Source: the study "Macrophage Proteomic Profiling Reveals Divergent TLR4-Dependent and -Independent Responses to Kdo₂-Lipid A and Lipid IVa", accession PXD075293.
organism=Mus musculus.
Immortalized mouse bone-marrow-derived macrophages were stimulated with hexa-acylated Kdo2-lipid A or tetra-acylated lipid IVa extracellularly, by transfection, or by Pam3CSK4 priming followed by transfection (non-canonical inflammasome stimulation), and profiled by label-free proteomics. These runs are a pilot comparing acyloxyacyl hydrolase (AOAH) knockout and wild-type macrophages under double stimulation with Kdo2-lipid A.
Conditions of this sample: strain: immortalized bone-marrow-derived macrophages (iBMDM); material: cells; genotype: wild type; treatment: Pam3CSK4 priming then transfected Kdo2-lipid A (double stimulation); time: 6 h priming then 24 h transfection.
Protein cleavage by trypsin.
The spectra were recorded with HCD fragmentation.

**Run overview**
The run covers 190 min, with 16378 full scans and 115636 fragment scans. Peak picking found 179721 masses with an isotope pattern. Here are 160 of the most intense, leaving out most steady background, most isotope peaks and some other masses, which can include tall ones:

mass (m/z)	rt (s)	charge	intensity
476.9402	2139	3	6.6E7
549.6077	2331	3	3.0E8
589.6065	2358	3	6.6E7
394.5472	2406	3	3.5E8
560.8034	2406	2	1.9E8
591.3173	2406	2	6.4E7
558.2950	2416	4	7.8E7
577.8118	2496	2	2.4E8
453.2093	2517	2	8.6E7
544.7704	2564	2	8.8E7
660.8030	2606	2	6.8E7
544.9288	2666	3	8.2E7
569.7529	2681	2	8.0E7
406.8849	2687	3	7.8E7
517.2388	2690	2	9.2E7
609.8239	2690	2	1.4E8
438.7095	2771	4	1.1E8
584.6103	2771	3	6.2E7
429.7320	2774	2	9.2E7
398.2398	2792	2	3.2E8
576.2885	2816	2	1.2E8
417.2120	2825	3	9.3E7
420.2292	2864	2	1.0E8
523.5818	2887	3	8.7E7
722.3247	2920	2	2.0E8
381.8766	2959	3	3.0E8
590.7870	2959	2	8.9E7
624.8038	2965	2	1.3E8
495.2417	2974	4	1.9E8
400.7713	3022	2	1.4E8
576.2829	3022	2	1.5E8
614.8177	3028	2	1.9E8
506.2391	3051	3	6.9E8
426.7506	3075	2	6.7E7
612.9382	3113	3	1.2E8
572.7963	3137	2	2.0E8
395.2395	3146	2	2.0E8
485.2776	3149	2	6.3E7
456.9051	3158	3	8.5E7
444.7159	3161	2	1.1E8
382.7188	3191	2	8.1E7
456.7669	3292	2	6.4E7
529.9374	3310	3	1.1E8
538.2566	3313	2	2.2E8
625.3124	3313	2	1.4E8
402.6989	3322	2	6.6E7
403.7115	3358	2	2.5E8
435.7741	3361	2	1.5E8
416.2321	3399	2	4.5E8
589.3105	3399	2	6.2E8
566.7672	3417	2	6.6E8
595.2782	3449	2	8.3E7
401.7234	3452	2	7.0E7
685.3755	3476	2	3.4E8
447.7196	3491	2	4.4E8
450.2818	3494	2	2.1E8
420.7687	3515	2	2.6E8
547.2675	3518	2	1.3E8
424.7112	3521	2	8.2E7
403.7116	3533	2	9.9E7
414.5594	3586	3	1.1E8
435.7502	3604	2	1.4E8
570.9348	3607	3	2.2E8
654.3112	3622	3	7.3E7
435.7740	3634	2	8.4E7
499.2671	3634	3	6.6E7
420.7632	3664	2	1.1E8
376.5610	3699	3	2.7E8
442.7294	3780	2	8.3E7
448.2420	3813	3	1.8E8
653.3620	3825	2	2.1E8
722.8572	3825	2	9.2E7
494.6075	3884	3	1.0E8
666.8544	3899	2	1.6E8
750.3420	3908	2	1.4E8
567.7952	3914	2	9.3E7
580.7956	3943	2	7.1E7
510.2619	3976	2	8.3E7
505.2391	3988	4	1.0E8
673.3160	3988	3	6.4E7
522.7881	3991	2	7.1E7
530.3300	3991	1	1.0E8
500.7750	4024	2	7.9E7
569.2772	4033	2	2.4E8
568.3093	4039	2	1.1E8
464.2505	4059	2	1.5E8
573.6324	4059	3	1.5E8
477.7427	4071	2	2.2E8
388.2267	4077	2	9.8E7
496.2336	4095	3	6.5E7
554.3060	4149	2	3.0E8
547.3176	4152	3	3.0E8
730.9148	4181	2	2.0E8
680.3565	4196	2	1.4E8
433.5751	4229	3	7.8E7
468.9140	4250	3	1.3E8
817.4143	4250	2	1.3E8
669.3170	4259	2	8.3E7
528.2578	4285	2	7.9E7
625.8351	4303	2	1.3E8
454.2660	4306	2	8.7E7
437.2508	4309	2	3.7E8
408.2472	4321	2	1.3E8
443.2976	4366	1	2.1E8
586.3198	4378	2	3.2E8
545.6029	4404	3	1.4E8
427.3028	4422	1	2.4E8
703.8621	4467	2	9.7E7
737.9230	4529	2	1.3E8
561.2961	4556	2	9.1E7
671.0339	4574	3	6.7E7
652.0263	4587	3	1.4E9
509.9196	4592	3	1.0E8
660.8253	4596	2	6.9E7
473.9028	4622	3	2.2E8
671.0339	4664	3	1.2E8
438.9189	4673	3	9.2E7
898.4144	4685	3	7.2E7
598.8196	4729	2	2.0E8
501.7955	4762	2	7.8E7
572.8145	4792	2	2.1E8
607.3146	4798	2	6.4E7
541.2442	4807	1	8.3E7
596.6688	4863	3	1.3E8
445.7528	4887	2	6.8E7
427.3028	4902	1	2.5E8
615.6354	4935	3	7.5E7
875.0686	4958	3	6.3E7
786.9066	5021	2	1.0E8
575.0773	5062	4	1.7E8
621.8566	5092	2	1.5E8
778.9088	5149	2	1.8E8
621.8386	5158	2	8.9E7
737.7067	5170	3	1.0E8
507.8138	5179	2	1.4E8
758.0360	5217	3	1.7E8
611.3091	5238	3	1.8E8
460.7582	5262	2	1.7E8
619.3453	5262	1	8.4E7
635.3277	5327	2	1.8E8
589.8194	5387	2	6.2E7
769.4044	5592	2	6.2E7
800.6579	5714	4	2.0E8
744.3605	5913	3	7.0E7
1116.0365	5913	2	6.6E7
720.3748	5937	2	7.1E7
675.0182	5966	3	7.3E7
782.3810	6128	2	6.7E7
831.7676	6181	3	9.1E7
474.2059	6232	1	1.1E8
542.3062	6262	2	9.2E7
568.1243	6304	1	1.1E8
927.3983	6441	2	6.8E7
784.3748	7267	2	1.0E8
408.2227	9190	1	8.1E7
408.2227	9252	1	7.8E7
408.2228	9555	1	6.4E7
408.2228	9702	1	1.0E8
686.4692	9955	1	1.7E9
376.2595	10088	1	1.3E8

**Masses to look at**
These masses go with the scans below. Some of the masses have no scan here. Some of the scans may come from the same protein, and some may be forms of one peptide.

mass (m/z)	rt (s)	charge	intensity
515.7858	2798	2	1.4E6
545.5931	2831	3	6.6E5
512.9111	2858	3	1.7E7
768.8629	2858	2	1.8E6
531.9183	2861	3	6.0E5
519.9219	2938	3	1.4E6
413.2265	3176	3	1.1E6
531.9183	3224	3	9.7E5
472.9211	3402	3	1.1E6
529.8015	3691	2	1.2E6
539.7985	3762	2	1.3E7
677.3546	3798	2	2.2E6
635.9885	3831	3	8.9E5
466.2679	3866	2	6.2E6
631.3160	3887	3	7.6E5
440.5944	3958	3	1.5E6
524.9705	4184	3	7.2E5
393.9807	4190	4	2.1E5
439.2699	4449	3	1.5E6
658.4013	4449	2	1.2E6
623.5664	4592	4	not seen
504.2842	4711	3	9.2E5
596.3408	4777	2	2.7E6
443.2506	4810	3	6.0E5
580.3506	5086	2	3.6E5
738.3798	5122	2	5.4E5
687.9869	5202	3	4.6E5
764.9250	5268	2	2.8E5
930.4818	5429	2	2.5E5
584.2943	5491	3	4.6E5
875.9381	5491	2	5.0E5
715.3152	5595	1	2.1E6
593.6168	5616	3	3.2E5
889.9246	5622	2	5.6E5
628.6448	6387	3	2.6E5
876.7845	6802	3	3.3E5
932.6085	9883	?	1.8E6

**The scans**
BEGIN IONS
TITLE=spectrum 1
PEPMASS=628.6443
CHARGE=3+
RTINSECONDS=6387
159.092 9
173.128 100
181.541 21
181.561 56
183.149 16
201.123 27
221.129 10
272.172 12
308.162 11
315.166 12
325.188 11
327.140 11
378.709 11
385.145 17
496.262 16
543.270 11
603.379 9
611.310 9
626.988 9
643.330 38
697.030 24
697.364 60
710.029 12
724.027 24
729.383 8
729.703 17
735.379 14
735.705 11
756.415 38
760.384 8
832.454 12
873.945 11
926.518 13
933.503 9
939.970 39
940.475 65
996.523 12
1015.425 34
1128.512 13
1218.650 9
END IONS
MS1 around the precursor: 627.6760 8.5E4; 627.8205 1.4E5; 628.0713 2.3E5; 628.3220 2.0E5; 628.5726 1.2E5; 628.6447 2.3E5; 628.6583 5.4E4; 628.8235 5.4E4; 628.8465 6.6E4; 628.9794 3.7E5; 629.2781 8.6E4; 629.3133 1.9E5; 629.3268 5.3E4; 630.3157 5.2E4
Labelled peaks:
- 272.172: y2
- 496.262: y4
- 643.330: y5
- 756.415: y6
- 378.709: y6^2
- 926.518: y8
- 1015.425: b9
- 1128.512: b10
- 159.092: immonium W
Best hit: HDFLGDSWGILFSHPR, probability 0.90

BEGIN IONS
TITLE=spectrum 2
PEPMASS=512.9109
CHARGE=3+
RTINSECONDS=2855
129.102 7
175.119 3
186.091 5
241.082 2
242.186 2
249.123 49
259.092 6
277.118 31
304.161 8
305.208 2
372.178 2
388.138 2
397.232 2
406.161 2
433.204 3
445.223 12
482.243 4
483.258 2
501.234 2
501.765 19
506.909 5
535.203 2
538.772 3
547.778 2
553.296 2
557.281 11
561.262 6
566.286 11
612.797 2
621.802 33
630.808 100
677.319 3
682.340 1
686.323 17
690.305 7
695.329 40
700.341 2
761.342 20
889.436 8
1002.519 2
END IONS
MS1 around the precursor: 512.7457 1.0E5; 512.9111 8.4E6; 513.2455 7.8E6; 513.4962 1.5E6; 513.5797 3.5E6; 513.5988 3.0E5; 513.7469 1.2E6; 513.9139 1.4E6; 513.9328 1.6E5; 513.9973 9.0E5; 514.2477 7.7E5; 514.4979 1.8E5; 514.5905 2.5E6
Labelled peaks:
- 175.119: y1
- 304.161: y2
- 433.204: y3
- 561.262: y4
- 690.305: y5
- 761.342: y6
- 889.436: y7
- 445.223: y7^2
- 1002.519: y8
- 501.765: y8^2
- 566.286: y9^2
- 630.808: y10^2
- 695.329: y11^2
- 277.118: b2
- 406.161: b3
- 535.203: b4
- 557.281: y9-H2O^2
- 621.802: y10-H2O^2
- 686.323: y11-H2O^2
- 249.123: a2
- 506.909: precursor-H2O^3
- 241.082: EE-H2O internal
- 242.186: IK internal
- 259.092: EE internal
- 372.178: EEI internal
- 388.138: EEE internal
Best hit: FEEEIKAEQEER, probability 0.99

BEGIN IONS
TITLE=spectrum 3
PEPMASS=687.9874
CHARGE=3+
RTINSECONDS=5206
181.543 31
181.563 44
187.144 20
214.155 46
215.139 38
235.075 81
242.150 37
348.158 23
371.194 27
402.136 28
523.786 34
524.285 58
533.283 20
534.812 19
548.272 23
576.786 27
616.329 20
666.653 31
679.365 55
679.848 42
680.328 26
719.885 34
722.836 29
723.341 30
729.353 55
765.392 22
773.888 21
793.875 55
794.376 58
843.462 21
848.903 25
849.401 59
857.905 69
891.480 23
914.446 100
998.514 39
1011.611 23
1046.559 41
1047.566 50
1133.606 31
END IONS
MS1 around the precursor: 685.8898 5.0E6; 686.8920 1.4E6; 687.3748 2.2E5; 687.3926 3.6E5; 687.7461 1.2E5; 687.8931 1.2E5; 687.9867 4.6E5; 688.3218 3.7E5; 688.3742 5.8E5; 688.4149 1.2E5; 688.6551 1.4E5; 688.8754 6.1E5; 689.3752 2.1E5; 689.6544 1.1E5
Labelled peaks:
- 729.353: y12^2
- 793.875: y13^2
- 857.905: y14^2
- 914.446: y15^2
- 235.075: b2
- 348.158: b3
- 848.903: y14-H2O^2
- 666.653: precursor-CH4SO^3
- 371.194: IQE internal
- 794.376: y13^2+i
Best hit: SM[Oxidation]IQEVDEDFDSKLSFR, probability 0.90

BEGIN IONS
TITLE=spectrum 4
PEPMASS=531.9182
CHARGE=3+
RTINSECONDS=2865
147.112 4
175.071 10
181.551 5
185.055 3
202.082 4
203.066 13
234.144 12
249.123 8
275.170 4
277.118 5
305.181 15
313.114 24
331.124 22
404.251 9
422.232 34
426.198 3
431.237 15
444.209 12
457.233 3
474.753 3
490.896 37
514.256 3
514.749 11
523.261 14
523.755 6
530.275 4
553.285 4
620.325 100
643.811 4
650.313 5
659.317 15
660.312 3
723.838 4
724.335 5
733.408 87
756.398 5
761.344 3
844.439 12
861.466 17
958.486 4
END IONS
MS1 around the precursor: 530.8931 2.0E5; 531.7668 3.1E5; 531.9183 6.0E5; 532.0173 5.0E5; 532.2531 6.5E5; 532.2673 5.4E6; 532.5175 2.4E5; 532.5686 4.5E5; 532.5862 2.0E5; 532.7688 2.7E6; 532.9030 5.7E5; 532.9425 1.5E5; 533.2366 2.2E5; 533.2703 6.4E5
Labelled peaks:
- 761.344: y6
- 530.275: y8^2
- 659.317: y10^2
- 723.838: y11^2
- 277.118: b2
- 650.313: y10-H2O^2
- 444.209: b7-NH3^2
- 249.123: a2
- 724.335: y11^2+i
Best hit: FEEEIK[Carbamidomethyl]AEQEER, probability 0.35

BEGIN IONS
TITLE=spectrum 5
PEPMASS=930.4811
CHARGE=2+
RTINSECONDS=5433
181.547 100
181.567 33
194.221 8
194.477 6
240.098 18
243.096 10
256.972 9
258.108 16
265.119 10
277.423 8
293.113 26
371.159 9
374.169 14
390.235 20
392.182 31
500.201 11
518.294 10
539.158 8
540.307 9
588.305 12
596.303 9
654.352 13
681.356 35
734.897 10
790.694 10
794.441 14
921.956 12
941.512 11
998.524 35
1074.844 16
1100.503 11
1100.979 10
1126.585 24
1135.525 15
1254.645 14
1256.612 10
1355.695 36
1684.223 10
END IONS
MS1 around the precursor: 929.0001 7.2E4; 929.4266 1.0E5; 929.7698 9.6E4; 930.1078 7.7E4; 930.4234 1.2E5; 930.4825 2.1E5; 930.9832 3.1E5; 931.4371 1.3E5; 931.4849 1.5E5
Labelled peaks:
- 390.235: y4
- 518.294: y5
- 681.356: y6
- 794.441: y7
- 941.512: y8
- 998.524: y9
- 1126.585: y10
- 1254.645: y11
- 1355.695: y12
- 734.897: y13^2
- 293.113: b2
- 392.182: b3
- 374.169: b3-H2O
- 588.305: b5-H2O
- 265.119: a2
Best hit: EYVLTQQGFIYQGSVK, probability 0.99

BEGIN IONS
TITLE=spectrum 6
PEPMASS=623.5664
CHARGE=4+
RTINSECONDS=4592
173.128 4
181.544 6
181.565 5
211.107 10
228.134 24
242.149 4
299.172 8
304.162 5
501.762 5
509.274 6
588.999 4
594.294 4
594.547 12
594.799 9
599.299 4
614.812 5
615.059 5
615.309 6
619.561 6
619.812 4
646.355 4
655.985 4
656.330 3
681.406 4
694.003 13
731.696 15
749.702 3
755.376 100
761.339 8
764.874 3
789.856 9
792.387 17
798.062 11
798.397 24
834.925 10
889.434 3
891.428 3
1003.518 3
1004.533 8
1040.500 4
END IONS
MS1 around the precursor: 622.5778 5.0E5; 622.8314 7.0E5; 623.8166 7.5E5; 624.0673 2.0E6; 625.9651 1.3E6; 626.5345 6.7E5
Compared with scan 2, this peptide measures about 954.53 Da heavier. The peaks in common include that scan's y2, y6, y7 and y8^2.
Labelled peaks:
- 304.162: y2
- 761.339: y6
- 889.434: y7
- 501.762: y8^2
- 655.985: y16^3
- 1040.500: y17^2
- 694.003: y17^3
- 731.696: y18^3
- 755.376: y19^3
- 798.062: y20^3
- 228.134: b2
- 299.172: b3
- 211.107: b2-NH3
- 509.274: b5-NH3
- 798.397: y20^3+i
Best hit: VQAINVSSRFEEEIKAEQEER, probability 0.90

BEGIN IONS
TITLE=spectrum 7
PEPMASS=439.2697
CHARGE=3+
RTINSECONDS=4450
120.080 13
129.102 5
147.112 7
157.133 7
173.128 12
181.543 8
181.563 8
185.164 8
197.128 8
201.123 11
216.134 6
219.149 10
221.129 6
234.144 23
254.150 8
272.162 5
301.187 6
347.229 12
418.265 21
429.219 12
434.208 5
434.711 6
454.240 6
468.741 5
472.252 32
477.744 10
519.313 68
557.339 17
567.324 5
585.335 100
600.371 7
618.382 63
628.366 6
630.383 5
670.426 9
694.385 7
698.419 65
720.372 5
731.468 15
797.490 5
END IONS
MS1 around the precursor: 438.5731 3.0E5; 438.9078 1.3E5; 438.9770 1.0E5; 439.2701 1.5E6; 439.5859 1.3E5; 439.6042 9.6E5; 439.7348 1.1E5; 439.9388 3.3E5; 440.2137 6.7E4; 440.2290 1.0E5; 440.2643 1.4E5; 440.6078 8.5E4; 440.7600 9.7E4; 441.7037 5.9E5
Labelled peaks:
- 147.112: y1
- 234.144: y2
- 347.229: y3
- 418.265: y4
- 519.313: y5
- 618.382: y6
- 731.468: y7
- 472.252: b4
- 585.335: b5
- 698.419: b6
- 797.490: b7
- 129.102: y1-H2O
- 216.134: y2-H2O
- 201.123: y4-NH3^2
- 600.371: y6-H2O
- 120.080: b2-NH3^2
- 454.240: b4-H2O
- 567.324: b5-H2O
- 557.339: a5
- 670.426: a6
- 254.150: VTA-H2O internal
- 272.162: VTA internal
Best hit: RVESLLVTAISK, probability 0.99

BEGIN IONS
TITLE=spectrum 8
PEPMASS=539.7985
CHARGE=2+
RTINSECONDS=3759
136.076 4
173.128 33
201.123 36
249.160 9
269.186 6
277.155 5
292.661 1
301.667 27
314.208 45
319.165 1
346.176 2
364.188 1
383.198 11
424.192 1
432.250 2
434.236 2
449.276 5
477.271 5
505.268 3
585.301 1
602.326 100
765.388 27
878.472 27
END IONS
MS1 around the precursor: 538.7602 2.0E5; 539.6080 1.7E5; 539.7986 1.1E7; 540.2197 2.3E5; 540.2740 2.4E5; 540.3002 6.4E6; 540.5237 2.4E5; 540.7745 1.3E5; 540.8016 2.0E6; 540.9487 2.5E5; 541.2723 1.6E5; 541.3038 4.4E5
Labelled peaks:
- 434.236: y4
- 505.268: y5
- 602.326: y6
- 301.667: y6^2
- 765.388: y7
- 383.198: y7^2
- 878.472: y8
- 201.123: b2
- 314.208: b3
- 477.271: b4
- 585.301: y6-NH3
- 292.661: y6-H2O^2
- 173.128: a2
- 449.276: a4
- 249.160: LY-CO internal
- 277.155: LY internal
- 136.076: immonium Y
Best hit: SILYPATTGR, probability 0.99

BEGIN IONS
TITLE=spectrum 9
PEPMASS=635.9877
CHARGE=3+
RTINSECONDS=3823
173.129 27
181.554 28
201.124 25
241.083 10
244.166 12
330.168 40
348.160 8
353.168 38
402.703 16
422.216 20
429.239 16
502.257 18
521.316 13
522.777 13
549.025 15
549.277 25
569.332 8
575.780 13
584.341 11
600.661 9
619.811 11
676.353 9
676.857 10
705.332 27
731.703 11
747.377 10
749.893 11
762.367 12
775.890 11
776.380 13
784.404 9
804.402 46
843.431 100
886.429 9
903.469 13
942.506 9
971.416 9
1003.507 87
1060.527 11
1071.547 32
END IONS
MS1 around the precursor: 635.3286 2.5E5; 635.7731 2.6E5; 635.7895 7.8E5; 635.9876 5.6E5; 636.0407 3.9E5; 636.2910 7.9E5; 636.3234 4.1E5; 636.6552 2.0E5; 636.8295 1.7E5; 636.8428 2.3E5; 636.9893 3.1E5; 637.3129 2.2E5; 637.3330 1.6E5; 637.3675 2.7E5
Labelled peaks:
- 1003.507: y9
- 502.257: y9^2
- 705.332: b6
- 353.168: b6^2
- 804.402: b7
- 402.703: b7^2
- 903.469: b8
- 201.124: y2-NH3
- 330.168: y3-NH3
Best hit: K[Carbamidomethyl]GESVM[Oxidation]VVPTLSEEEAK, probability 0.20 or KGE[Carbamidomethyl]SVM[Oxidation]VVPTLSEEEAK, probability 0.10 or [Carbamidomethyl]-KGESVM[Oxidation]VVPTLSEEEAK, probability 0.05
These differ only in where the modification sits.

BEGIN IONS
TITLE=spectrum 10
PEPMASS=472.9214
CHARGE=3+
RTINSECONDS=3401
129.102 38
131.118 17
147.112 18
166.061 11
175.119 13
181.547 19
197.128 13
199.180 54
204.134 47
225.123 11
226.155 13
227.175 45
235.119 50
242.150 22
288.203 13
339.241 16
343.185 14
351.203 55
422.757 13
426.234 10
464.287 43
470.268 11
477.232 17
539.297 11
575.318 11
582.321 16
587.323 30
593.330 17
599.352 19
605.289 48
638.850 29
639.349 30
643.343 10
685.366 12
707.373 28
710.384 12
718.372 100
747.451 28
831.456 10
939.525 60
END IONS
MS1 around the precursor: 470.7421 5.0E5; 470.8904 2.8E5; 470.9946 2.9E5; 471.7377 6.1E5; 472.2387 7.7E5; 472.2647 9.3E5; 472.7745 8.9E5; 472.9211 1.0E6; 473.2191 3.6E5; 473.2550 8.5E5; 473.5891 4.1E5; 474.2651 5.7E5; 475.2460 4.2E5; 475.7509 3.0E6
Labelled peaks:
- 147.112: y1
- 204.134: y2
- 351.203: y3
- 464.287: y4
- 593.330: y5
- 707.373: y6
- 226.155: b2
- 339.241: b3
- 582.321: b5
- 710.384: b6
- 129.102: y1-H2O
- 575.318: y5-H2O
Best hit: KPLQDQNELFGK, probability 0.99

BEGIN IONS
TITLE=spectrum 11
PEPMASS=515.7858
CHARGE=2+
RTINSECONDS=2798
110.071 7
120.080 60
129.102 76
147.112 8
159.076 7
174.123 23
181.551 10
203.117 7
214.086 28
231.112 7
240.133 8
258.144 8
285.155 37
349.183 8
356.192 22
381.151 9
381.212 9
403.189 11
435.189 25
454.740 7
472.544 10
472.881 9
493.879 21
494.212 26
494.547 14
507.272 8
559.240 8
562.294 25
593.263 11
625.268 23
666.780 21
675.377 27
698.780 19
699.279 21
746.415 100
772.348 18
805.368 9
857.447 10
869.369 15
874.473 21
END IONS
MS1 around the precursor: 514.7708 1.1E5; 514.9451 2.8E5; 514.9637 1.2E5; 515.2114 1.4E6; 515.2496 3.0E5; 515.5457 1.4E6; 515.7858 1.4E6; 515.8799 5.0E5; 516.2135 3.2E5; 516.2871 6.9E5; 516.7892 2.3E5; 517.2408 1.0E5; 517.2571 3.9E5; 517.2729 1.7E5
Labelled peaks:
- 349.183: y3
- 562.294: y5
- 675.377: y6
- 746.415: y7
- 874.473: y8
- 285.155: b2
- 356.192: b3
- 857.447: y8-NH3
- 129.102: a1
- 507.272: precursor-NH3^2
Best hit: [Carbamidomethyl]-VQAINVSSR, probability 0.85

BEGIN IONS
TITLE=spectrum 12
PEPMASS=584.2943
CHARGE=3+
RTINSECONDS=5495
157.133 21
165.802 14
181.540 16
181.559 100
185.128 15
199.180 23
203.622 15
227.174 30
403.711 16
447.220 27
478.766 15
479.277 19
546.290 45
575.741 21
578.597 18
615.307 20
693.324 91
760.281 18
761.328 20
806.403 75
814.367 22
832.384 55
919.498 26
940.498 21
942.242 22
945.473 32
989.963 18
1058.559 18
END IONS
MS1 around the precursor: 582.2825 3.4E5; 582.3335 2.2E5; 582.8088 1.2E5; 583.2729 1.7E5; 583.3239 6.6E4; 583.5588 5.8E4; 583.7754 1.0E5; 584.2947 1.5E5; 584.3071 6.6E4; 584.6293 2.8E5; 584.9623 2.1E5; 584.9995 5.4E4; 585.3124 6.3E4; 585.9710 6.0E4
Labelled peaks:
- 447.220: y4
- 546.290: y5
- 693.324: y6
- 806.403: y7
- 403.711: y7^2
- 919.498: y8
- 185.128: b2
- 832.384: b9
- 945.473: b10
- 1058.559: b11
- 814.367: b9-H2O
- 157.133: a2
- 199.180: LI-CO internal
- 227.174: LI internal
Best hit: IAEGFGDAALIM[Oxidation]VDNAK, probability 0.90

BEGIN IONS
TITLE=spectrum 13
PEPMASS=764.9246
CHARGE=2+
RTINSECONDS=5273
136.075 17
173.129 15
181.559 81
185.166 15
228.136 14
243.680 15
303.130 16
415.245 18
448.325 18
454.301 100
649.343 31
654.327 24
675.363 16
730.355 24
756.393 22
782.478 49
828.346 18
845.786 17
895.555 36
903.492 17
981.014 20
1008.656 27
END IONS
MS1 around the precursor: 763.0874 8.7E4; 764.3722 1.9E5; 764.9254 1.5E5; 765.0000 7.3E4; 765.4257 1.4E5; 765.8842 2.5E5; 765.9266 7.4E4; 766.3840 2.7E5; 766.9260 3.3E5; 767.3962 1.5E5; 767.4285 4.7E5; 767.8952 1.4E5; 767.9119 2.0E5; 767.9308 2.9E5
Labelled peaks:
- 454.301: y4
- 782.478: y8
- 895.555: y9
- 1008.656: y10
- 303.130: b3
- 730.355: b7-NH3
Best hit: STNAM[Oxidation]LISAGLPPLK, probability 0.90

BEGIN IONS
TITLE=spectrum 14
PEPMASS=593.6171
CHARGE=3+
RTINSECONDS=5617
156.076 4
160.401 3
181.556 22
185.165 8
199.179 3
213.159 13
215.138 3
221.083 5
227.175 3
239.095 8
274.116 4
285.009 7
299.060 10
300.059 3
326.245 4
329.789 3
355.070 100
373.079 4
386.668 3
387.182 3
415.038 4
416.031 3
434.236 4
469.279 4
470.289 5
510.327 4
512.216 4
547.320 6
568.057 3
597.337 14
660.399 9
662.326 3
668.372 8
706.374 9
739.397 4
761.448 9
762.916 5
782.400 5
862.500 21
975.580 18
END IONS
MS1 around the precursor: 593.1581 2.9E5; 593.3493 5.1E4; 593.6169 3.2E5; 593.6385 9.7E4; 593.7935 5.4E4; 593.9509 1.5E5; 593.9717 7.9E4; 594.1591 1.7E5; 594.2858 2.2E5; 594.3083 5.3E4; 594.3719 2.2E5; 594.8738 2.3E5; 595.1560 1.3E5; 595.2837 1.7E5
Labelled peaks:
- 156.076: y1
- 469.279: y4
- 597.337: y6
- 668.372: y7
- 739.397: y8
- 274.116: b2
Best hit: SWQDSSVSYAAGALTVH, probability 0.90
Likely co-fragmented peptide: VLITTLITASR (2+, m/z 594.37): b2 213.159, b3 326.245, y4 434.236, y5 547.320, y6 660.399, y7 761.448, y8 862.500, y9 975.580

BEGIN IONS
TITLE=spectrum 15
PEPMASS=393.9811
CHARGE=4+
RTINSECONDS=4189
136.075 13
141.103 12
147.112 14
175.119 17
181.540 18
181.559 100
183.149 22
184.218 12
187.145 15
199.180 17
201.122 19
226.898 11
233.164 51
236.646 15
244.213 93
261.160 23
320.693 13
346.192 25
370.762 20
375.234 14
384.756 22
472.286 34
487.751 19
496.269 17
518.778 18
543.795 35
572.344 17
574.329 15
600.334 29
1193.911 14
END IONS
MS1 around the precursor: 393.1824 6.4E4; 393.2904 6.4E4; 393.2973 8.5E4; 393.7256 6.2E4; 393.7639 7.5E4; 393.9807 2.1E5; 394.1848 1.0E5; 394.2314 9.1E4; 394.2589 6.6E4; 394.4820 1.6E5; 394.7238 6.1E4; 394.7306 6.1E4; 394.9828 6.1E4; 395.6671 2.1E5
Labelled peaks:
- 175.119: y1
- 375.234: y3
- 472.286: y4
- 236.646: y4^2
- 543.795: y10^2
- 600.334: y11^2
- 261.160: b2
- 233.164: a2
Best hit: IFILGPSHHVPLSR, probability 0.90

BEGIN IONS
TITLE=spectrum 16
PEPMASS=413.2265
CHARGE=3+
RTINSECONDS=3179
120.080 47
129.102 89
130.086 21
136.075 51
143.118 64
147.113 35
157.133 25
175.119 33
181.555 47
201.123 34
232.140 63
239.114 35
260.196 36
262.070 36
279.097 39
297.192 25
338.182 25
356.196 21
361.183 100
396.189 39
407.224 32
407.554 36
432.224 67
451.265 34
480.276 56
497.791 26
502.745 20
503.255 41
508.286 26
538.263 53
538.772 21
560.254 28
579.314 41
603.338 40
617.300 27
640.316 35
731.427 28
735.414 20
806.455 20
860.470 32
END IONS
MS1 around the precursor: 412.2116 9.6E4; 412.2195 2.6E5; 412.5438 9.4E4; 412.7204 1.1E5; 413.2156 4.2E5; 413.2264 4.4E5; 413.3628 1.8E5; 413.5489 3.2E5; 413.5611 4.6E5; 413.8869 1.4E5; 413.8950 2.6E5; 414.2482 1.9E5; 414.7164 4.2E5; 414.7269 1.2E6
Labelled peaks:
- 175.119: y1
- 232.140: y2
- 361.183: y3
- 432.224: y4
- 503.255: y5
- 617.300: y6
- 508.286: b5
- 735.414: b7
- 806.455: b8
- 860.470: b9-NH3
- 143.118: a2
- 407.224: precursor-H2O^3
- 407.554: precursor-NH3^3
- 338.182: THV internal
- 451.265: ITHV internal
Best hit: GITHVLNAAEGR, probability 0.99

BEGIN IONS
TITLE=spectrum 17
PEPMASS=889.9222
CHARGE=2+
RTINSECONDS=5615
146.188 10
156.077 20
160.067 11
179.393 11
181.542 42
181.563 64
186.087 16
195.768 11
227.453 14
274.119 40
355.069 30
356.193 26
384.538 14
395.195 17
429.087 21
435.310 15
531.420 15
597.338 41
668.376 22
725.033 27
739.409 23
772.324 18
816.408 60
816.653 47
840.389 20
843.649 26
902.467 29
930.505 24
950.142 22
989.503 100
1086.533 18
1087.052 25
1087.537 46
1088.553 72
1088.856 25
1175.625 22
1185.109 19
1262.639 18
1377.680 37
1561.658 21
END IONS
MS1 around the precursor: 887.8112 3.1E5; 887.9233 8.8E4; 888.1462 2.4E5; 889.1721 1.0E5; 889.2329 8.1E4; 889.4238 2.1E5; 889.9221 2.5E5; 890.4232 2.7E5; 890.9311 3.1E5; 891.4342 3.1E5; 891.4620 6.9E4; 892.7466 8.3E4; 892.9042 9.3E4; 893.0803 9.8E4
The same neutral mass as scan 14, in a different charge state and at about the same time. Shared peaks include scan 14's b2, y1, y6, y7 and y8.
Labelled peaks:
- 156.077: y1
- 356.193: y3
- 597.338: y6
- 668.376: y7
- 739.409: y8
- 902.467: y9
- 989.503: y10
- 1088.553: y11
- 1175.625: y12
- 1262.639: y13
- 1377.680: y14
- 274.119: b2
- 772.324: b7-H2O
Best hit: SWQDSSVSYAAGALTVH, probability 0.99

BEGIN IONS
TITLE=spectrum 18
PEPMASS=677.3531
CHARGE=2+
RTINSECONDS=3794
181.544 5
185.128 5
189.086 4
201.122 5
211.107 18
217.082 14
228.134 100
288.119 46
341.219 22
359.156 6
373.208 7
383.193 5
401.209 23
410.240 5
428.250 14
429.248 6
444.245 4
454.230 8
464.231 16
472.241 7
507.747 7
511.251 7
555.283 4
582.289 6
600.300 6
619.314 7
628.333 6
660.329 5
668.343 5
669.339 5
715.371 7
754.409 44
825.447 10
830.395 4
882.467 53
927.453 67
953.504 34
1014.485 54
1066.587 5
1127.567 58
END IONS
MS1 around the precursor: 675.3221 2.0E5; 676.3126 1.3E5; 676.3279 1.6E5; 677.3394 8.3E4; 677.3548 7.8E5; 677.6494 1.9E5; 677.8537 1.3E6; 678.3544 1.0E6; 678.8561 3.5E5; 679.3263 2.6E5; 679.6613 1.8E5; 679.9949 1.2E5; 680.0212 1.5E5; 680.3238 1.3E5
Labelled peaks:
- 429.248: y4
- 754.409: y7
- 825.447: y8
- 882.467: y9
- 953.504: y10
- 1066.587: y11
- 217.082: b2
- 288.119: b3
- 472.241: b5
- 600.300: b7
- 383.193: b4-H2O
- 454.230: b5-H2O
- 511.251: b6-H2O
- 582.289: b7-H2O
- 189.086: a2
- 444.245: a5
- 668.343: precursor-H2O^2
Best hit: SEALAGAPLDNAPK, probability 0.99
Likely co-fragmented peptide: VQISPDSGGLPER (2+, m/z 677.85): b2 228.134, b3 341.219, b4 428.250, y7 715.371, y8 830.395, y9 927.453, y10 1014.485, y11 1127.567

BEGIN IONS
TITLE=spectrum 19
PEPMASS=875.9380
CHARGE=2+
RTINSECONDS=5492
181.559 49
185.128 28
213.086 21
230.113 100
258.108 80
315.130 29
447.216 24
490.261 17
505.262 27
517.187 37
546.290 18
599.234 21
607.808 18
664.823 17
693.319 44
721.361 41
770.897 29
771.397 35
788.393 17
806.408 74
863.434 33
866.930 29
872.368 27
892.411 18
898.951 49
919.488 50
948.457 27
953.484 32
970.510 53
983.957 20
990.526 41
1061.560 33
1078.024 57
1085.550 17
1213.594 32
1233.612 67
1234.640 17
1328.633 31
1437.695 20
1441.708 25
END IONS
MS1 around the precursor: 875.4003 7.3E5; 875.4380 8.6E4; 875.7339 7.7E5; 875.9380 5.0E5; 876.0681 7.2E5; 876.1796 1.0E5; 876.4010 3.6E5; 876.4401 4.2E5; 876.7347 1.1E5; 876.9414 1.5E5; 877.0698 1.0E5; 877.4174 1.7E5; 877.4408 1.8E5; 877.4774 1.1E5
Same neutral mass as scan 12, in a different charge state and at about the same time. Recurring here: that scan's b2, y4, y5, y6, y7 and y8.
Labelled peaks:
- 447.216: y4
- 546.290: y5
- 693.319: y6
- 806.408: y7
- 919.488: y8
- 990.526: y9
- 1061.560: y10
- 1233.612: y12
- 1437.695: y14
- 185.128: b2
- 788.393: y7-H2O
- 866.930: precursor-H2O^2
- 258.108: AEG internal
- 315.130: GDAA internal
Best hit: IAEGFGDAALIM[Oxidation]VDNAK, probability 0.99

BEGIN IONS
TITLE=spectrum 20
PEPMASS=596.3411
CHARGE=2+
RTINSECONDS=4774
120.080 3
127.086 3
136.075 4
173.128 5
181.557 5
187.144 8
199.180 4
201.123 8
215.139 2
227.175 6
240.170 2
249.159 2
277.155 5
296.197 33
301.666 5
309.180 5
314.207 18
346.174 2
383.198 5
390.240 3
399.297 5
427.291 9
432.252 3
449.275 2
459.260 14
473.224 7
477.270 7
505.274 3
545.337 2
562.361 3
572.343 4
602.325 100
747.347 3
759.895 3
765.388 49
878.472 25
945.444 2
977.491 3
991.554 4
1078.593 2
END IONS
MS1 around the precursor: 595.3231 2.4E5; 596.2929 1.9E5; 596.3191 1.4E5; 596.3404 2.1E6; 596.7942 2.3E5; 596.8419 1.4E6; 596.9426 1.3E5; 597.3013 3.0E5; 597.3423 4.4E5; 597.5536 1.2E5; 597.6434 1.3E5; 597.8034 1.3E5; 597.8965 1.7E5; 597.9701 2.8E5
Against scan 8, the neutral mass is about 113.09 Da heavier. Shared peaks include scan 8's y5, y6, y6^2, y7, y7^2 and y8. Shifted by that mass: scan 8's b2 to 314.207 (b3 here), b3 to 427.291 (b4 here).
Labelled peaks:
- 505.274: y5
- 602.325: y6
- 301.666: y6^2
- 765.388: y7
- 383.198: y7^2
- 878.472: y8
- 991.554: y9
- 1078.593: y10
- 201.123: b2
- 314.207: b3
- 427.291: b4
- 296.197: b3-H2O
- 572.343: b5-H2O
- 173.128: a2
- 399.297: a4
- 199.180: IL-CO internal
- 227.175: IL internal
- 249.159: LY-CO internal
- 277.155: LY internal
- 390.240: ILY internal
- 477.270: SILY internal
- 136.075: immonium Y
Best hit: LSILYPATTGR, probability 0.99

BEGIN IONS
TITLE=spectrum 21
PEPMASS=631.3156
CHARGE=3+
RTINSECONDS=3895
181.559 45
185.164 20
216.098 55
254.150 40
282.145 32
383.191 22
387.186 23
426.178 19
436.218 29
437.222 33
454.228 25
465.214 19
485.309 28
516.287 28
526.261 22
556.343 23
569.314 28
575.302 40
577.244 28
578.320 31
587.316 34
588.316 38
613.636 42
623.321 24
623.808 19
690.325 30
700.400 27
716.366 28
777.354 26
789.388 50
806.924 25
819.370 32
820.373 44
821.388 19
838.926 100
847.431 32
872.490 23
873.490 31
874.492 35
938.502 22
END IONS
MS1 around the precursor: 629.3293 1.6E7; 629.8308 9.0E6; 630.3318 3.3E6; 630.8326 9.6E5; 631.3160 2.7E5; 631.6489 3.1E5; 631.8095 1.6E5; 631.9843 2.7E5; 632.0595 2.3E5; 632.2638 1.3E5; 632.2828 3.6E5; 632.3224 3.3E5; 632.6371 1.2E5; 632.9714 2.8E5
Labelled peaks:
- 789.388: y14^2
- 838.926: y15^2
- 216.098: b2
- 690.325: b6
- 806.924: y15-CH4SO^2
Best hit: SQVM[Oxidation]EVGGDKDDEIILK, probability 0.60

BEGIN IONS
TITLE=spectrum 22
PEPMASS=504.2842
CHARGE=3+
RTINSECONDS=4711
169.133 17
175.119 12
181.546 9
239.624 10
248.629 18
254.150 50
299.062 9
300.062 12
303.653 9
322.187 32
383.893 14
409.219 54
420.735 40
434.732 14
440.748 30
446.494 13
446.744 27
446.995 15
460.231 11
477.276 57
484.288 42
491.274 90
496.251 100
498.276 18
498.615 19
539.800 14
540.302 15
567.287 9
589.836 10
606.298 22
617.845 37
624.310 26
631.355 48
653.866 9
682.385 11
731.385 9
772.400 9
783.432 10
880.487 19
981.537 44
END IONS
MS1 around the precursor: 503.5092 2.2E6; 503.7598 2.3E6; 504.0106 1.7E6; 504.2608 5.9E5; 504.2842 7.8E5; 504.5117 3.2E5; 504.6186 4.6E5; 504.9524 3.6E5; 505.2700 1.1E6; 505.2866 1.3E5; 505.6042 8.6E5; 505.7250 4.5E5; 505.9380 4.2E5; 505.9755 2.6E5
Labelled peaks:
- 682.385: y6
- 783.432: y7
- 880.487: y8
- 440.748: y8^2
- 484.288: b4
- 631.355: b5
- 498.276: precursor-H2O^3
- 498.615: precursor-H2O^3+i
Best hit: RVDLFPTDIGLHK, probability 0.80

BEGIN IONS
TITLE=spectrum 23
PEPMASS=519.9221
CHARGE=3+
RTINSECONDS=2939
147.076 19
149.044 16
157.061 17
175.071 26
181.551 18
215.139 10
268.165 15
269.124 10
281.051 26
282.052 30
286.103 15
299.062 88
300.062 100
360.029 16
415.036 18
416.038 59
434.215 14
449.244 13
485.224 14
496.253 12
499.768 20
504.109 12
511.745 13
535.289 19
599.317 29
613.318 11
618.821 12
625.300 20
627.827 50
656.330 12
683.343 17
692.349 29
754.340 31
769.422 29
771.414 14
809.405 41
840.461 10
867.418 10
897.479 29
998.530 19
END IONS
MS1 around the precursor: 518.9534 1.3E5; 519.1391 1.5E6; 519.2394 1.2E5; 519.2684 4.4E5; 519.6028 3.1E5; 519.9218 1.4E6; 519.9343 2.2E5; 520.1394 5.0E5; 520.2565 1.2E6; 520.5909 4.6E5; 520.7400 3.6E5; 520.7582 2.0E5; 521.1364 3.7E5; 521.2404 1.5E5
Labelled peaks:
- 269.124: y5^2
- 692.349: y12^2
- 175.071: b2
- 683.343: y12-H2O^2
- 157.061: b2-H2O
- 147.076: a2
Best hit: SSKFGRTEQSSSEK, probability 0.25

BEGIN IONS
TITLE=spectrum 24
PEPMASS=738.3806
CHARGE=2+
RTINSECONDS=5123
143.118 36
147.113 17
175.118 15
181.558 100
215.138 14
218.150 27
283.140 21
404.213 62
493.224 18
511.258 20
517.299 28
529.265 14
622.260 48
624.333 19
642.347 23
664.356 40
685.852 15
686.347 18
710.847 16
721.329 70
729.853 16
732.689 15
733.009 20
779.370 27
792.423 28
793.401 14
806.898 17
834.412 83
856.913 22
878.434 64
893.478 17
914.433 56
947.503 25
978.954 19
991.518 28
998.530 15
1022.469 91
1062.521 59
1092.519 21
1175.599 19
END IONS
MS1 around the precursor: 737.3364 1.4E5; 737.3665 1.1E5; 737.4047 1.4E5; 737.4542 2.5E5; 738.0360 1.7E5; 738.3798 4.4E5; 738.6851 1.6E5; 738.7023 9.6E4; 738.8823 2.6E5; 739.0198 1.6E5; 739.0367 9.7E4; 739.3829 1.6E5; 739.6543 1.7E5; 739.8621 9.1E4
Labelled peaks:
- 175.118: y1
- 493.224: y4
- 622.260: y5
- 721.329: y6
- 834.412: y7
- 947.503: y8
- 1062.521: y9
- 1175.599: y10
- 529.265: b6
- 642.347: b7
- 998.530: y9-CH4SO
- 283.140: b4-H2O
- 511.258: b6-H2O
- 624.333: b7-H2O
- 729.853: precursor-NH3^2
Best hit: AGATLDILVENM[Oxidation]GR, probability 0.99

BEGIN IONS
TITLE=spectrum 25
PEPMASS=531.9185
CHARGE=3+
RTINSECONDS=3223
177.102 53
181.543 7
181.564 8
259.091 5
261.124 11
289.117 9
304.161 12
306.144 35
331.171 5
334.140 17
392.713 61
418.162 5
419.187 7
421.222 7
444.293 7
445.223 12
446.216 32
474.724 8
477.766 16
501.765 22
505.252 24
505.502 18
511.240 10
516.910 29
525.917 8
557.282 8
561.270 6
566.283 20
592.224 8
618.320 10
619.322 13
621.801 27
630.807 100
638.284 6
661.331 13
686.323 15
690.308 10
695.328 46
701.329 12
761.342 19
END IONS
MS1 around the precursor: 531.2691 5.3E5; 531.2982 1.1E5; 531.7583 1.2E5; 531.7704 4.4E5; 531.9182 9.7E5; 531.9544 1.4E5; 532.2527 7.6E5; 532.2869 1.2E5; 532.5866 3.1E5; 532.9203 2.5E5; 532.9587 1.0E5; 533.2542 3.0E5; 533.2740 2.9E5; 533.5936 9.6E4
Relative to scan 2, this peptide measures about 57.02 Da heavier. Shared peaks include that scan's y2, y5, y6, y7^2, y8^2, y9^2, y10^2 and y11^2. Shifted by that mass: scan 2's b2 to 334.140, b4 to 592.224.
Labelled peaks:
- 304.161: y2
- 690.308: y5
- 761.342: y6
- 445.223: y7^2
- 501.765: y8^2
- 566.283: y9^2
- 630.807: y10^2
- 695.328: y11^2
- 334.140: b2
- 592.224: b4
- 557.282: y9-H2O^2
- 621.801: y10-H2O^2
- 686.323: y11-H2O^2
- 177.102: a1
- 306.144: a2
- 525.917: precursor-H2O^3
- 259.091: EE internal
Best hit: [Carbamidomethyl]-FEEEIKAEQEER, probability 0.80

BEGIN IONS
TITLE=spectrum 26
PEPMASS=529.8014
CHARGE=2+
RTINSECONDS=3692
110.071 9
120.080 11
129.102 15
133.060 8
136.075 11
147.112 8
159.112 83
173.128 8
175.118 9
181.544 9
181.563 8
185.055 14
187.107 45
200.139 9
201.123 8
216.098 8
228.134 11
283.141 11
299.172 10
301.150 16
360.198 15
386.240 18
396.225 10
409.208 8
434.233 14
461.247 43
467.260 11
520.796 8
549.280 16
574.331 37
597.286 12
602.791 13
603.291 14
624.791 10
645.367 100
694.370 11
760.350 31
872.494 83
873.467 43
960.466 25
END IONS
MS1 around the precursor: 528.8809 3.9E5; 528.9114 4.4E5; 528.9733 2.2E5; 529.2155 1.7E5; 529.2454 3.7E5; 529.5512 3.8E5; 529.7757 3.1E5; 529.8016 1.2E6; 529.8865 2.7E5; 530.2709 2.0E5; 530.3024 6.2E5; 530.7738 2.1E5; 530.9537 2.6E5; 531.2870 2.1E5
Labelled peaks:
- 147.112: y1
- 574.331: y5
- 872.494: y9
- 187.107: b2
- 129.102: y1-H2O
- 467.260: b6-H2O
- 159.112: a2
- 520.796: precursor-H2O^2
- 216.098: SGA internal
- 299.172: GAGL internal
Best hit: VSGAGLSPSRK, probability 0.60

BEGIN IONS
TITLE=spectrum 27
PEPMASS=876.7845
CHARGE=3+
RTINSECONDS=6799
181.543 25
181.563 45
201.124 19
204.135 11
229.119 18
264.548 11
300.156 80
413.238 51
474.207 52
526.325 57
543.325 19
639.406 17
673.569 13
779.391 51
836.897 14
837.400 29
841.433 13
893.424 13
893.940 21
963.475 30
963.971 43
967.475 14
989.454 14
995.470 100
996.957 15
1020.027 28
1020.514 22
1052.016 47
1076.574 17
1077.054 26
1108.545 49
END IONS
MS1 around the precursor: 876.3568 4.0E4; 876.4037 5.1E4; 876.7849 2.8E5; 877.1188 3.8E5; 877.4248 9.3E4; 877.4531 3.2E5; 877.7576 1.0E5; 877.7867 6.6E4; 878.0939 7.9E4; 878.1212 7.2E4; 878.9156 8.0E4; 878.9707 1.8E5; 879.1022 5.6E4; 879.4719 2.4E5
Labelled peaks:
- 543.325: y5
- 779.391: y14^2
- 836.897: y15^2
- 995.470: y18^2
- 1052.016: y19^2
- 1108.545: y20^2
- 229.119: b2
- 300.156: b3
- 413.238: b4
- 526.325: b5
- 639.406: b6
- 963.475: y18-CH4SO^2
- 201.124: a2
- 963.971: y18-CH4SO^2+i
Best hit: DLAILLGM[Oxidation]LDPVEKDANNM[Oxidation]PVTAR, probability 0.90

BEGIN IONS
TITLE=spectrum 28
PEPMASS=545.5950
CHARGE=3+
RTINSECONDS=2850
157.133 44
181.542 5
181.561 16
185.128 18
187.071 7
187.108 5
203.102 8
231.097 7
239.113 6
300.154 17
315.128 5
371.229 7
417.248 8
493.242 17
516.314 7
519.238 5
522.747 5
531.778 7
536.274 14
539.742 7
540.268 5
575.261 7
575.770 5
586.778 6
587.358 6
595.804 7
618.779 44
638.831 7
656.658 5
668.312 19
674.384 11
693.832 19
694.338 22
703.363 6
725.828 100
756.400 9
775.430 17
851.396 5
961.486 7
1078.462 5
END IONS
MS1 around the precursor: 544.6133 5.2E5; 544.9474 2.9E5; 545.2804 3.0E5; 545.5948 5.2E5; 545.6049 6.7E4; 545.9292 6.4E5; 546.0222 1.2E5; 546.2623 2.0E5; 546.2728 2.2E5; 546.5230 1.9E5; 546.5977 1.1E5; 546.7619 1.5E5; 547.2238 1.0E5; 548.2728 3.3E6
Labelled peaks:
- 539.742: y9^2
- 575.261: y10^2
- 618.779: y11^2
- 668.312: y12^2
- 725.828: y13^2
- 185.128: b2
- 300.154: b3
- 586.778: y11-CH4SO^2
- 157.133: a2
- 187.108: VS internal
Best hit: ALDVSASDEEM[Oxidation]ARPK, probability 0.90

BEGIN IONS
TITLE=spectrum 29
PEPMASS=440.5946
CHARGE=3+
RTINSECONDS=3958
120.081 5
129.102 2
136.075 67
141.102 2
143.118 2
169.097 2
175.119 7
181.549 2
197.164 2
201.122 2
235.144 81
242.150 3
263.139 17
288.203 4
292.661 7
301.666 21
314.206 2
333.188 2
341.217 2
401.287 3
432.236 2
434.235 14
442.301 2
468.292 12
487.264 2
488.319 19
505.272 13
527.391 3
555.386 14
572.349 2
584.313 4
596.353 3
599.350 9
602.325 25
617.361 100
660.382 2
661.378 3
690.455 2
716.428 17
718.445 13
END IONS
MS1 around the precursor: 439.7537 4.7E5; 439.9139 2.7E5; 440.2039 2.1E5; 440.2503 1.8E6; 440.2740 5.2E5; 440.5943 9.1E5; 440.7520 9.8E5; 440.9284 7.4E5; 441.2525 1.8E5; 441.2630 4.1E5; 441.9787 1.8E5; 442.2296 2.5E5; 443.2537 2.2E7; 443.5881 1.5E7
Against scan 20, the neutral mass is about 128.09 Da heavier. Recurring here: scan 20's y5, y6 and y6^2. Moved by the same mass: scan 20's b3 to 442.301 (b4 here), b4 to 555.386 (b5 here).
Labelled peaks:
- 175.119: y1
- 333.188: y3
- 434.235: y4
- 505.272: y5
- 602.325: y6
- 301.666: y6^2
- 442.301: b4
- 555.386: b5
- 718.445: b6
- 487.264: y5-H2O
- 584.313: y6-H2O
- 292.661: y6-H2O^2
- 527.391: a5
- 690.455: a6
- 660.382: precursor^2
- 314.206: LSI internal
- 136.075: immonium Y
Best hit: KLSILYPATTGR, probability 0.99

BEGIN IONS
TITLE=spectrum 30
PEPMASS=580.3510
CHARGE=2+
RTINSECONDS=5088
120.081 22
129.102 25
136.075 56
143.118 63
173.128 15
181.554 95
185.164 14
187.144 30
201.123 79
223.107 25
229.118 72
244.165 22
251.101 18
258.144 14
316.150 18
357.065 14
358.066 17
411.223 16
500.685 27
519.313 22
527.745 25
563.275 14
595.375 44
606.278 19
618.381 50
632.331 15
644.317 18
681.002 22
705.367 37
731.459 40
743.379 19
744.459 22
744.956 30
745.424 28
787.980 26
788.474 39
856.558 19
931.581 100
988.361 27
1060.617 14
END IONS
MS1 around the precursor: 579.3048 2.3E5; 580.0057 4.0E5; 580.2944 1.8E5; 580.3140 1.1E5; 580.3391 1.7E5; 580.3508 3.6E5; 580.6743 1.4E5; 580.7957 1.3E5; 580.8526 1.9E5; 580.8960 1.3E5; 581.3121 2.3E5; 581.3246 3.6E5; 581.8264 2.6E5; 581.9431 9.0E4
Relative to scan 7, this peptide measures about 156.10 Da lighter. The peaks in common include scan 7's y5, y6 and y7. Moved by the same mass: that scan's b4 to 316.150 (b3 here).
Labelled peaks:
- 519.313: y5
- 618.381: y6
- 731.459: y7
- 931.581: y9
- 1060.617: y10
- 229.118: b2
- 316.150: b3
- 129.102: y1-H2O
- 411.223: b4-H2O
- 201.123: a2
Best hit: VESLLVTAISK, probability 0.99

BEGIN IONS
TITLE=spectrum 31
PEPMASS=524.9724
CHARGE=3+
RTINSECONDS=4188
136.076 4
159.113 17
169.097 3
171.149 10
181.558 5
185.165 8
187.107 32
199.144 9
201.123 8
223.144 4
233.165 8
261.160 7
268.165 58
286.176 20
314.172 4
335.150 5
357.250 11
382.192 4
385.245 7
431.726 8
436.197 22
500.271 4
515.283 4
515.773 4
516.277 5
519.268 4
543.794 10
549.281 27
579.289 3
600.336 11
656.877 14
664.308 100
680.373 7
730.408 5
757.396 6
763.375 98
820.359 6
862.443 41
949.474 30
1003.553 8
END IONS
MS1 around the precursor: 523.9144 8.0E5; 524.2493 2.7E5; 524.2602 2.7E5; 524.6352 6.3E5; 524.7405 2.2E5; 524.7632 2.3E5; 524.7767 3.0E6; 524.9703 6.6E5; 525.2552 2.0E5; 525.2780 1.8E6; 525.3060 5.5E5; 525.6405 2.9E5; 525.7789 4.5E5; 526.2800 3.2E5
Same neutral mass as scan 15, at another charge and at about the same time. Shared peaks include scan 15's b2, y10^2 and y11^2.
Labelled peaks:
- 515.283: y9^2
- 543.794: y10^2
- 600.336: y11^2
- 656.877: y12^2
- 730.408: y13^2
- 261.160: b2
- 233.165: a2
Best hit: IFILGPSHHVPLSR, probability 0.90

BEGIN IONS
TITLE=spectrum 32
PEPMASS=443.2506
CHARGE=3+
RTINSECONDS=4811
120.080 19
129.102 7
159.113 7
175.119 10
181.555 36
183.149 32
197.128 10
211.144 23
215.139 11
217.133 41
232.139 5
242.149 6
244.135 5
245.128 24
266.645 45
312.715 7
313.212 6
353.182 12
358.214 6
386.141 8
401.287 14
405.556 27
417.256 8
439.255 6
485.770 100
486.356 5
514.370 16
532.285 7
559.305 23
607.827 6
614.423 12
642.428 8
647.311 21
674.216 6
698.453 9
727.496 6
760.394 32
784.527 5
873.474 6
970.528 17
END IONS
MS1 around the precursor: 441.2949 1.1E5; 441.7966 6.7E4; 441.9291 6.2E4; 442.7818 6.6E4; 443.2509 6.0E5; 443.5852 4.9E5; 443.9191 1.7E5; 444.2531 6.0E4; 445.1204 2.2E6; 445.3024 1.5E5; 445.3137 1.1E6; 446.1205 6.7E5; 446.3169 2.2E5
Labelled peaks:
- 175.119: y1
- 232.139: y2
- 417.256: y3
- 532.285: y4
- 266.645: y4^2
- 647.311: y5
- 760.394: y6
- 873.474: y7
- 970.528: y8
- 485.770: y8^2
- 559.305: y9^2
- 607.827: y10^2
- 405.556: y10^3
- 211.144: b2
- 358.214: b3
- 183.149: a2
- 217.133: PF-CO internal
- 245.128: PF internal
- 439.255: PIID internal
- 120.080: immonium F
Best hit: LPFPIIDDK[Carbamidomethyl]GR, probability 0.90

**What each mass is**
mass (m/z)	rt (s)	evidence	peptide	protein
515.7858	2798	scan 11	[Carbamidomethyl]-VQAINVSSR	Efhd2
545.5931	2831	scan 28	ALDVSASDEEM[Oxidation]ARPK	Apeh
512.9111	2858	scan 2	FEEEIKAEQEER	Efhd2
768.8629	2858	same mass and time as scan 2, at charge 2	FEEEIKAEQEER	Efhd2
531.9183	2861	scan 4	FEEEIK[Carbamidomethyl]AEQEER (only a guess)	Efhd2, if the peptide is right
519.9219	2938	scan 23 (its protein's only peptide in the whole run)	SSKFGRTEQSSSEK (only a guess)	Ubtfl1, if the peptide is right (rests on one peptide)
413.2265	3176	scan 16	GITHVLNAAEGR	Dusp3
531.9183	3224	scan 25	[Carbamidomethyl]-FEEEIKAEQEER (uncertain)	Efhd2, if the peptide is right
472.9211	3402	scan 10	KPLQDQNELFGK	Sf3a3
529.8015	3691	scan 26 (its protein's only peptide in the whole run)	VSGAGLSPSRK (uncertain)	Tnks1bp1, if the peptide is right (rests on one peptide)
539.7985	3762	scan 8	SILYPATTGR	Prdx6
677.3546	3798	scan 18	SEALAGAPLDNAPK	Mrpl12
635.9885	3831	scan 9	K[Carbamidomethyl]GESVM[Oxidation]VVPTLSEEEAK (only a guess)	Prdx6, if the peptide is right
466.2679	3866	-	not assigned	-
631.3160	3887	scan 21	SQVM[Oxidation]EVGGDKDDEIILK (uncertain)	Nifk, if the peptide is right
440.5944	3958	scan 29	KLSILYPATTGR	Prdx6
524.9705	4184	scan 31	IFILGPSHHVPLSR	Memo1
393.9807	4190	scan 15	IFILGPSHHVPLSR	Memo1
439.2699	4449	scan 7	RVESLLVTAISK	Dhx15
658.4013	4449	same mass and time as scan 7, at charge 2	RVESLLVTAISK	Dhx15
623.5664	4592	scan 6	VQAINVSSRFEEEIKAEQEER	Efhd2
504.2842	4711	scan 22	RVDLFPTDIGLHK (uncertain)	Tgm2, if the peptide is right
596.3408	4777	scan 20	LSILYPATTGR	Prdx6
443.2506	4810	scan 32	LPFPIIDDK[Carbamidomethyl]GR	Prdx6
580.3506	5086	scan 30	VESLLVTAISK	Dhx15
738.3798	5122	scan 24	AGATLDILVENM[Oxidation]GR	Glb1
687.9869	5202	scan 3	SM[Oxidation]IQEVDEDFDSKLSFR	Efhd2
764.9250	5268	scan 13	STNAM[Oxidation]LISAGLPPLK	Dhx15
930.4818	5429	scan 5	EYVLTQQGFIYQGSVK	Tgm2
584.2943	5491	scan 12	IAEGFGDAALIM[Oxidation]VDNAK	Emc8
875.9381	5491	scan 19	IAEGFGDAALIM[Oxidation]VDNAK	Emc8
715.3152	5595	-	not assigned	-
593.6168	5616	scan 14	SWQDSSVSYAAGALTVH	Memo1
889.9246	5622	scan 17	SWQDSSVSYAAGALTVH	Memo1
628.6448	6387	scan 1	HDFLGDSWGILFSHPR	Prdx6
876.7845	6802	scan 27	DLAILLGM[Oxidation]LDPVEKDANNM[Oxidation]PVTAR	a variant or close relative of Prdx6
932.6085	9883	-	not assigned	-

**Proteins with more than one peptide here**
- Scans 1, 8, 20, 27, 29 and 32: 6 peptides of Peroxiredoxin-6 (Prdx6, O08709) or of its close relatives. Scan 9 may belong here too.
- Scans 2, 3, 6 and 11: 4 peptides of EF-hand domain-containing protein D2 (Efhd2, Q9D8Y0). These scans cover residues 135-151 and 198-218 of its 240 residues. Scans 4 and 25 may belong here too.
- Scans 7, 13 and 30: 3 peptides of ATP-dependent RNA helicase DHX15 (Dhx15, O35286). These scans cover residues 64-78 and 452-463 of its 795 residues.
- Scans 14, 15, 17 and 31: 2 peptides of Protein MEMO1 (Memo1, Q91VH6). These scans cover residues 74-87 and 281-297 of its 297 residues.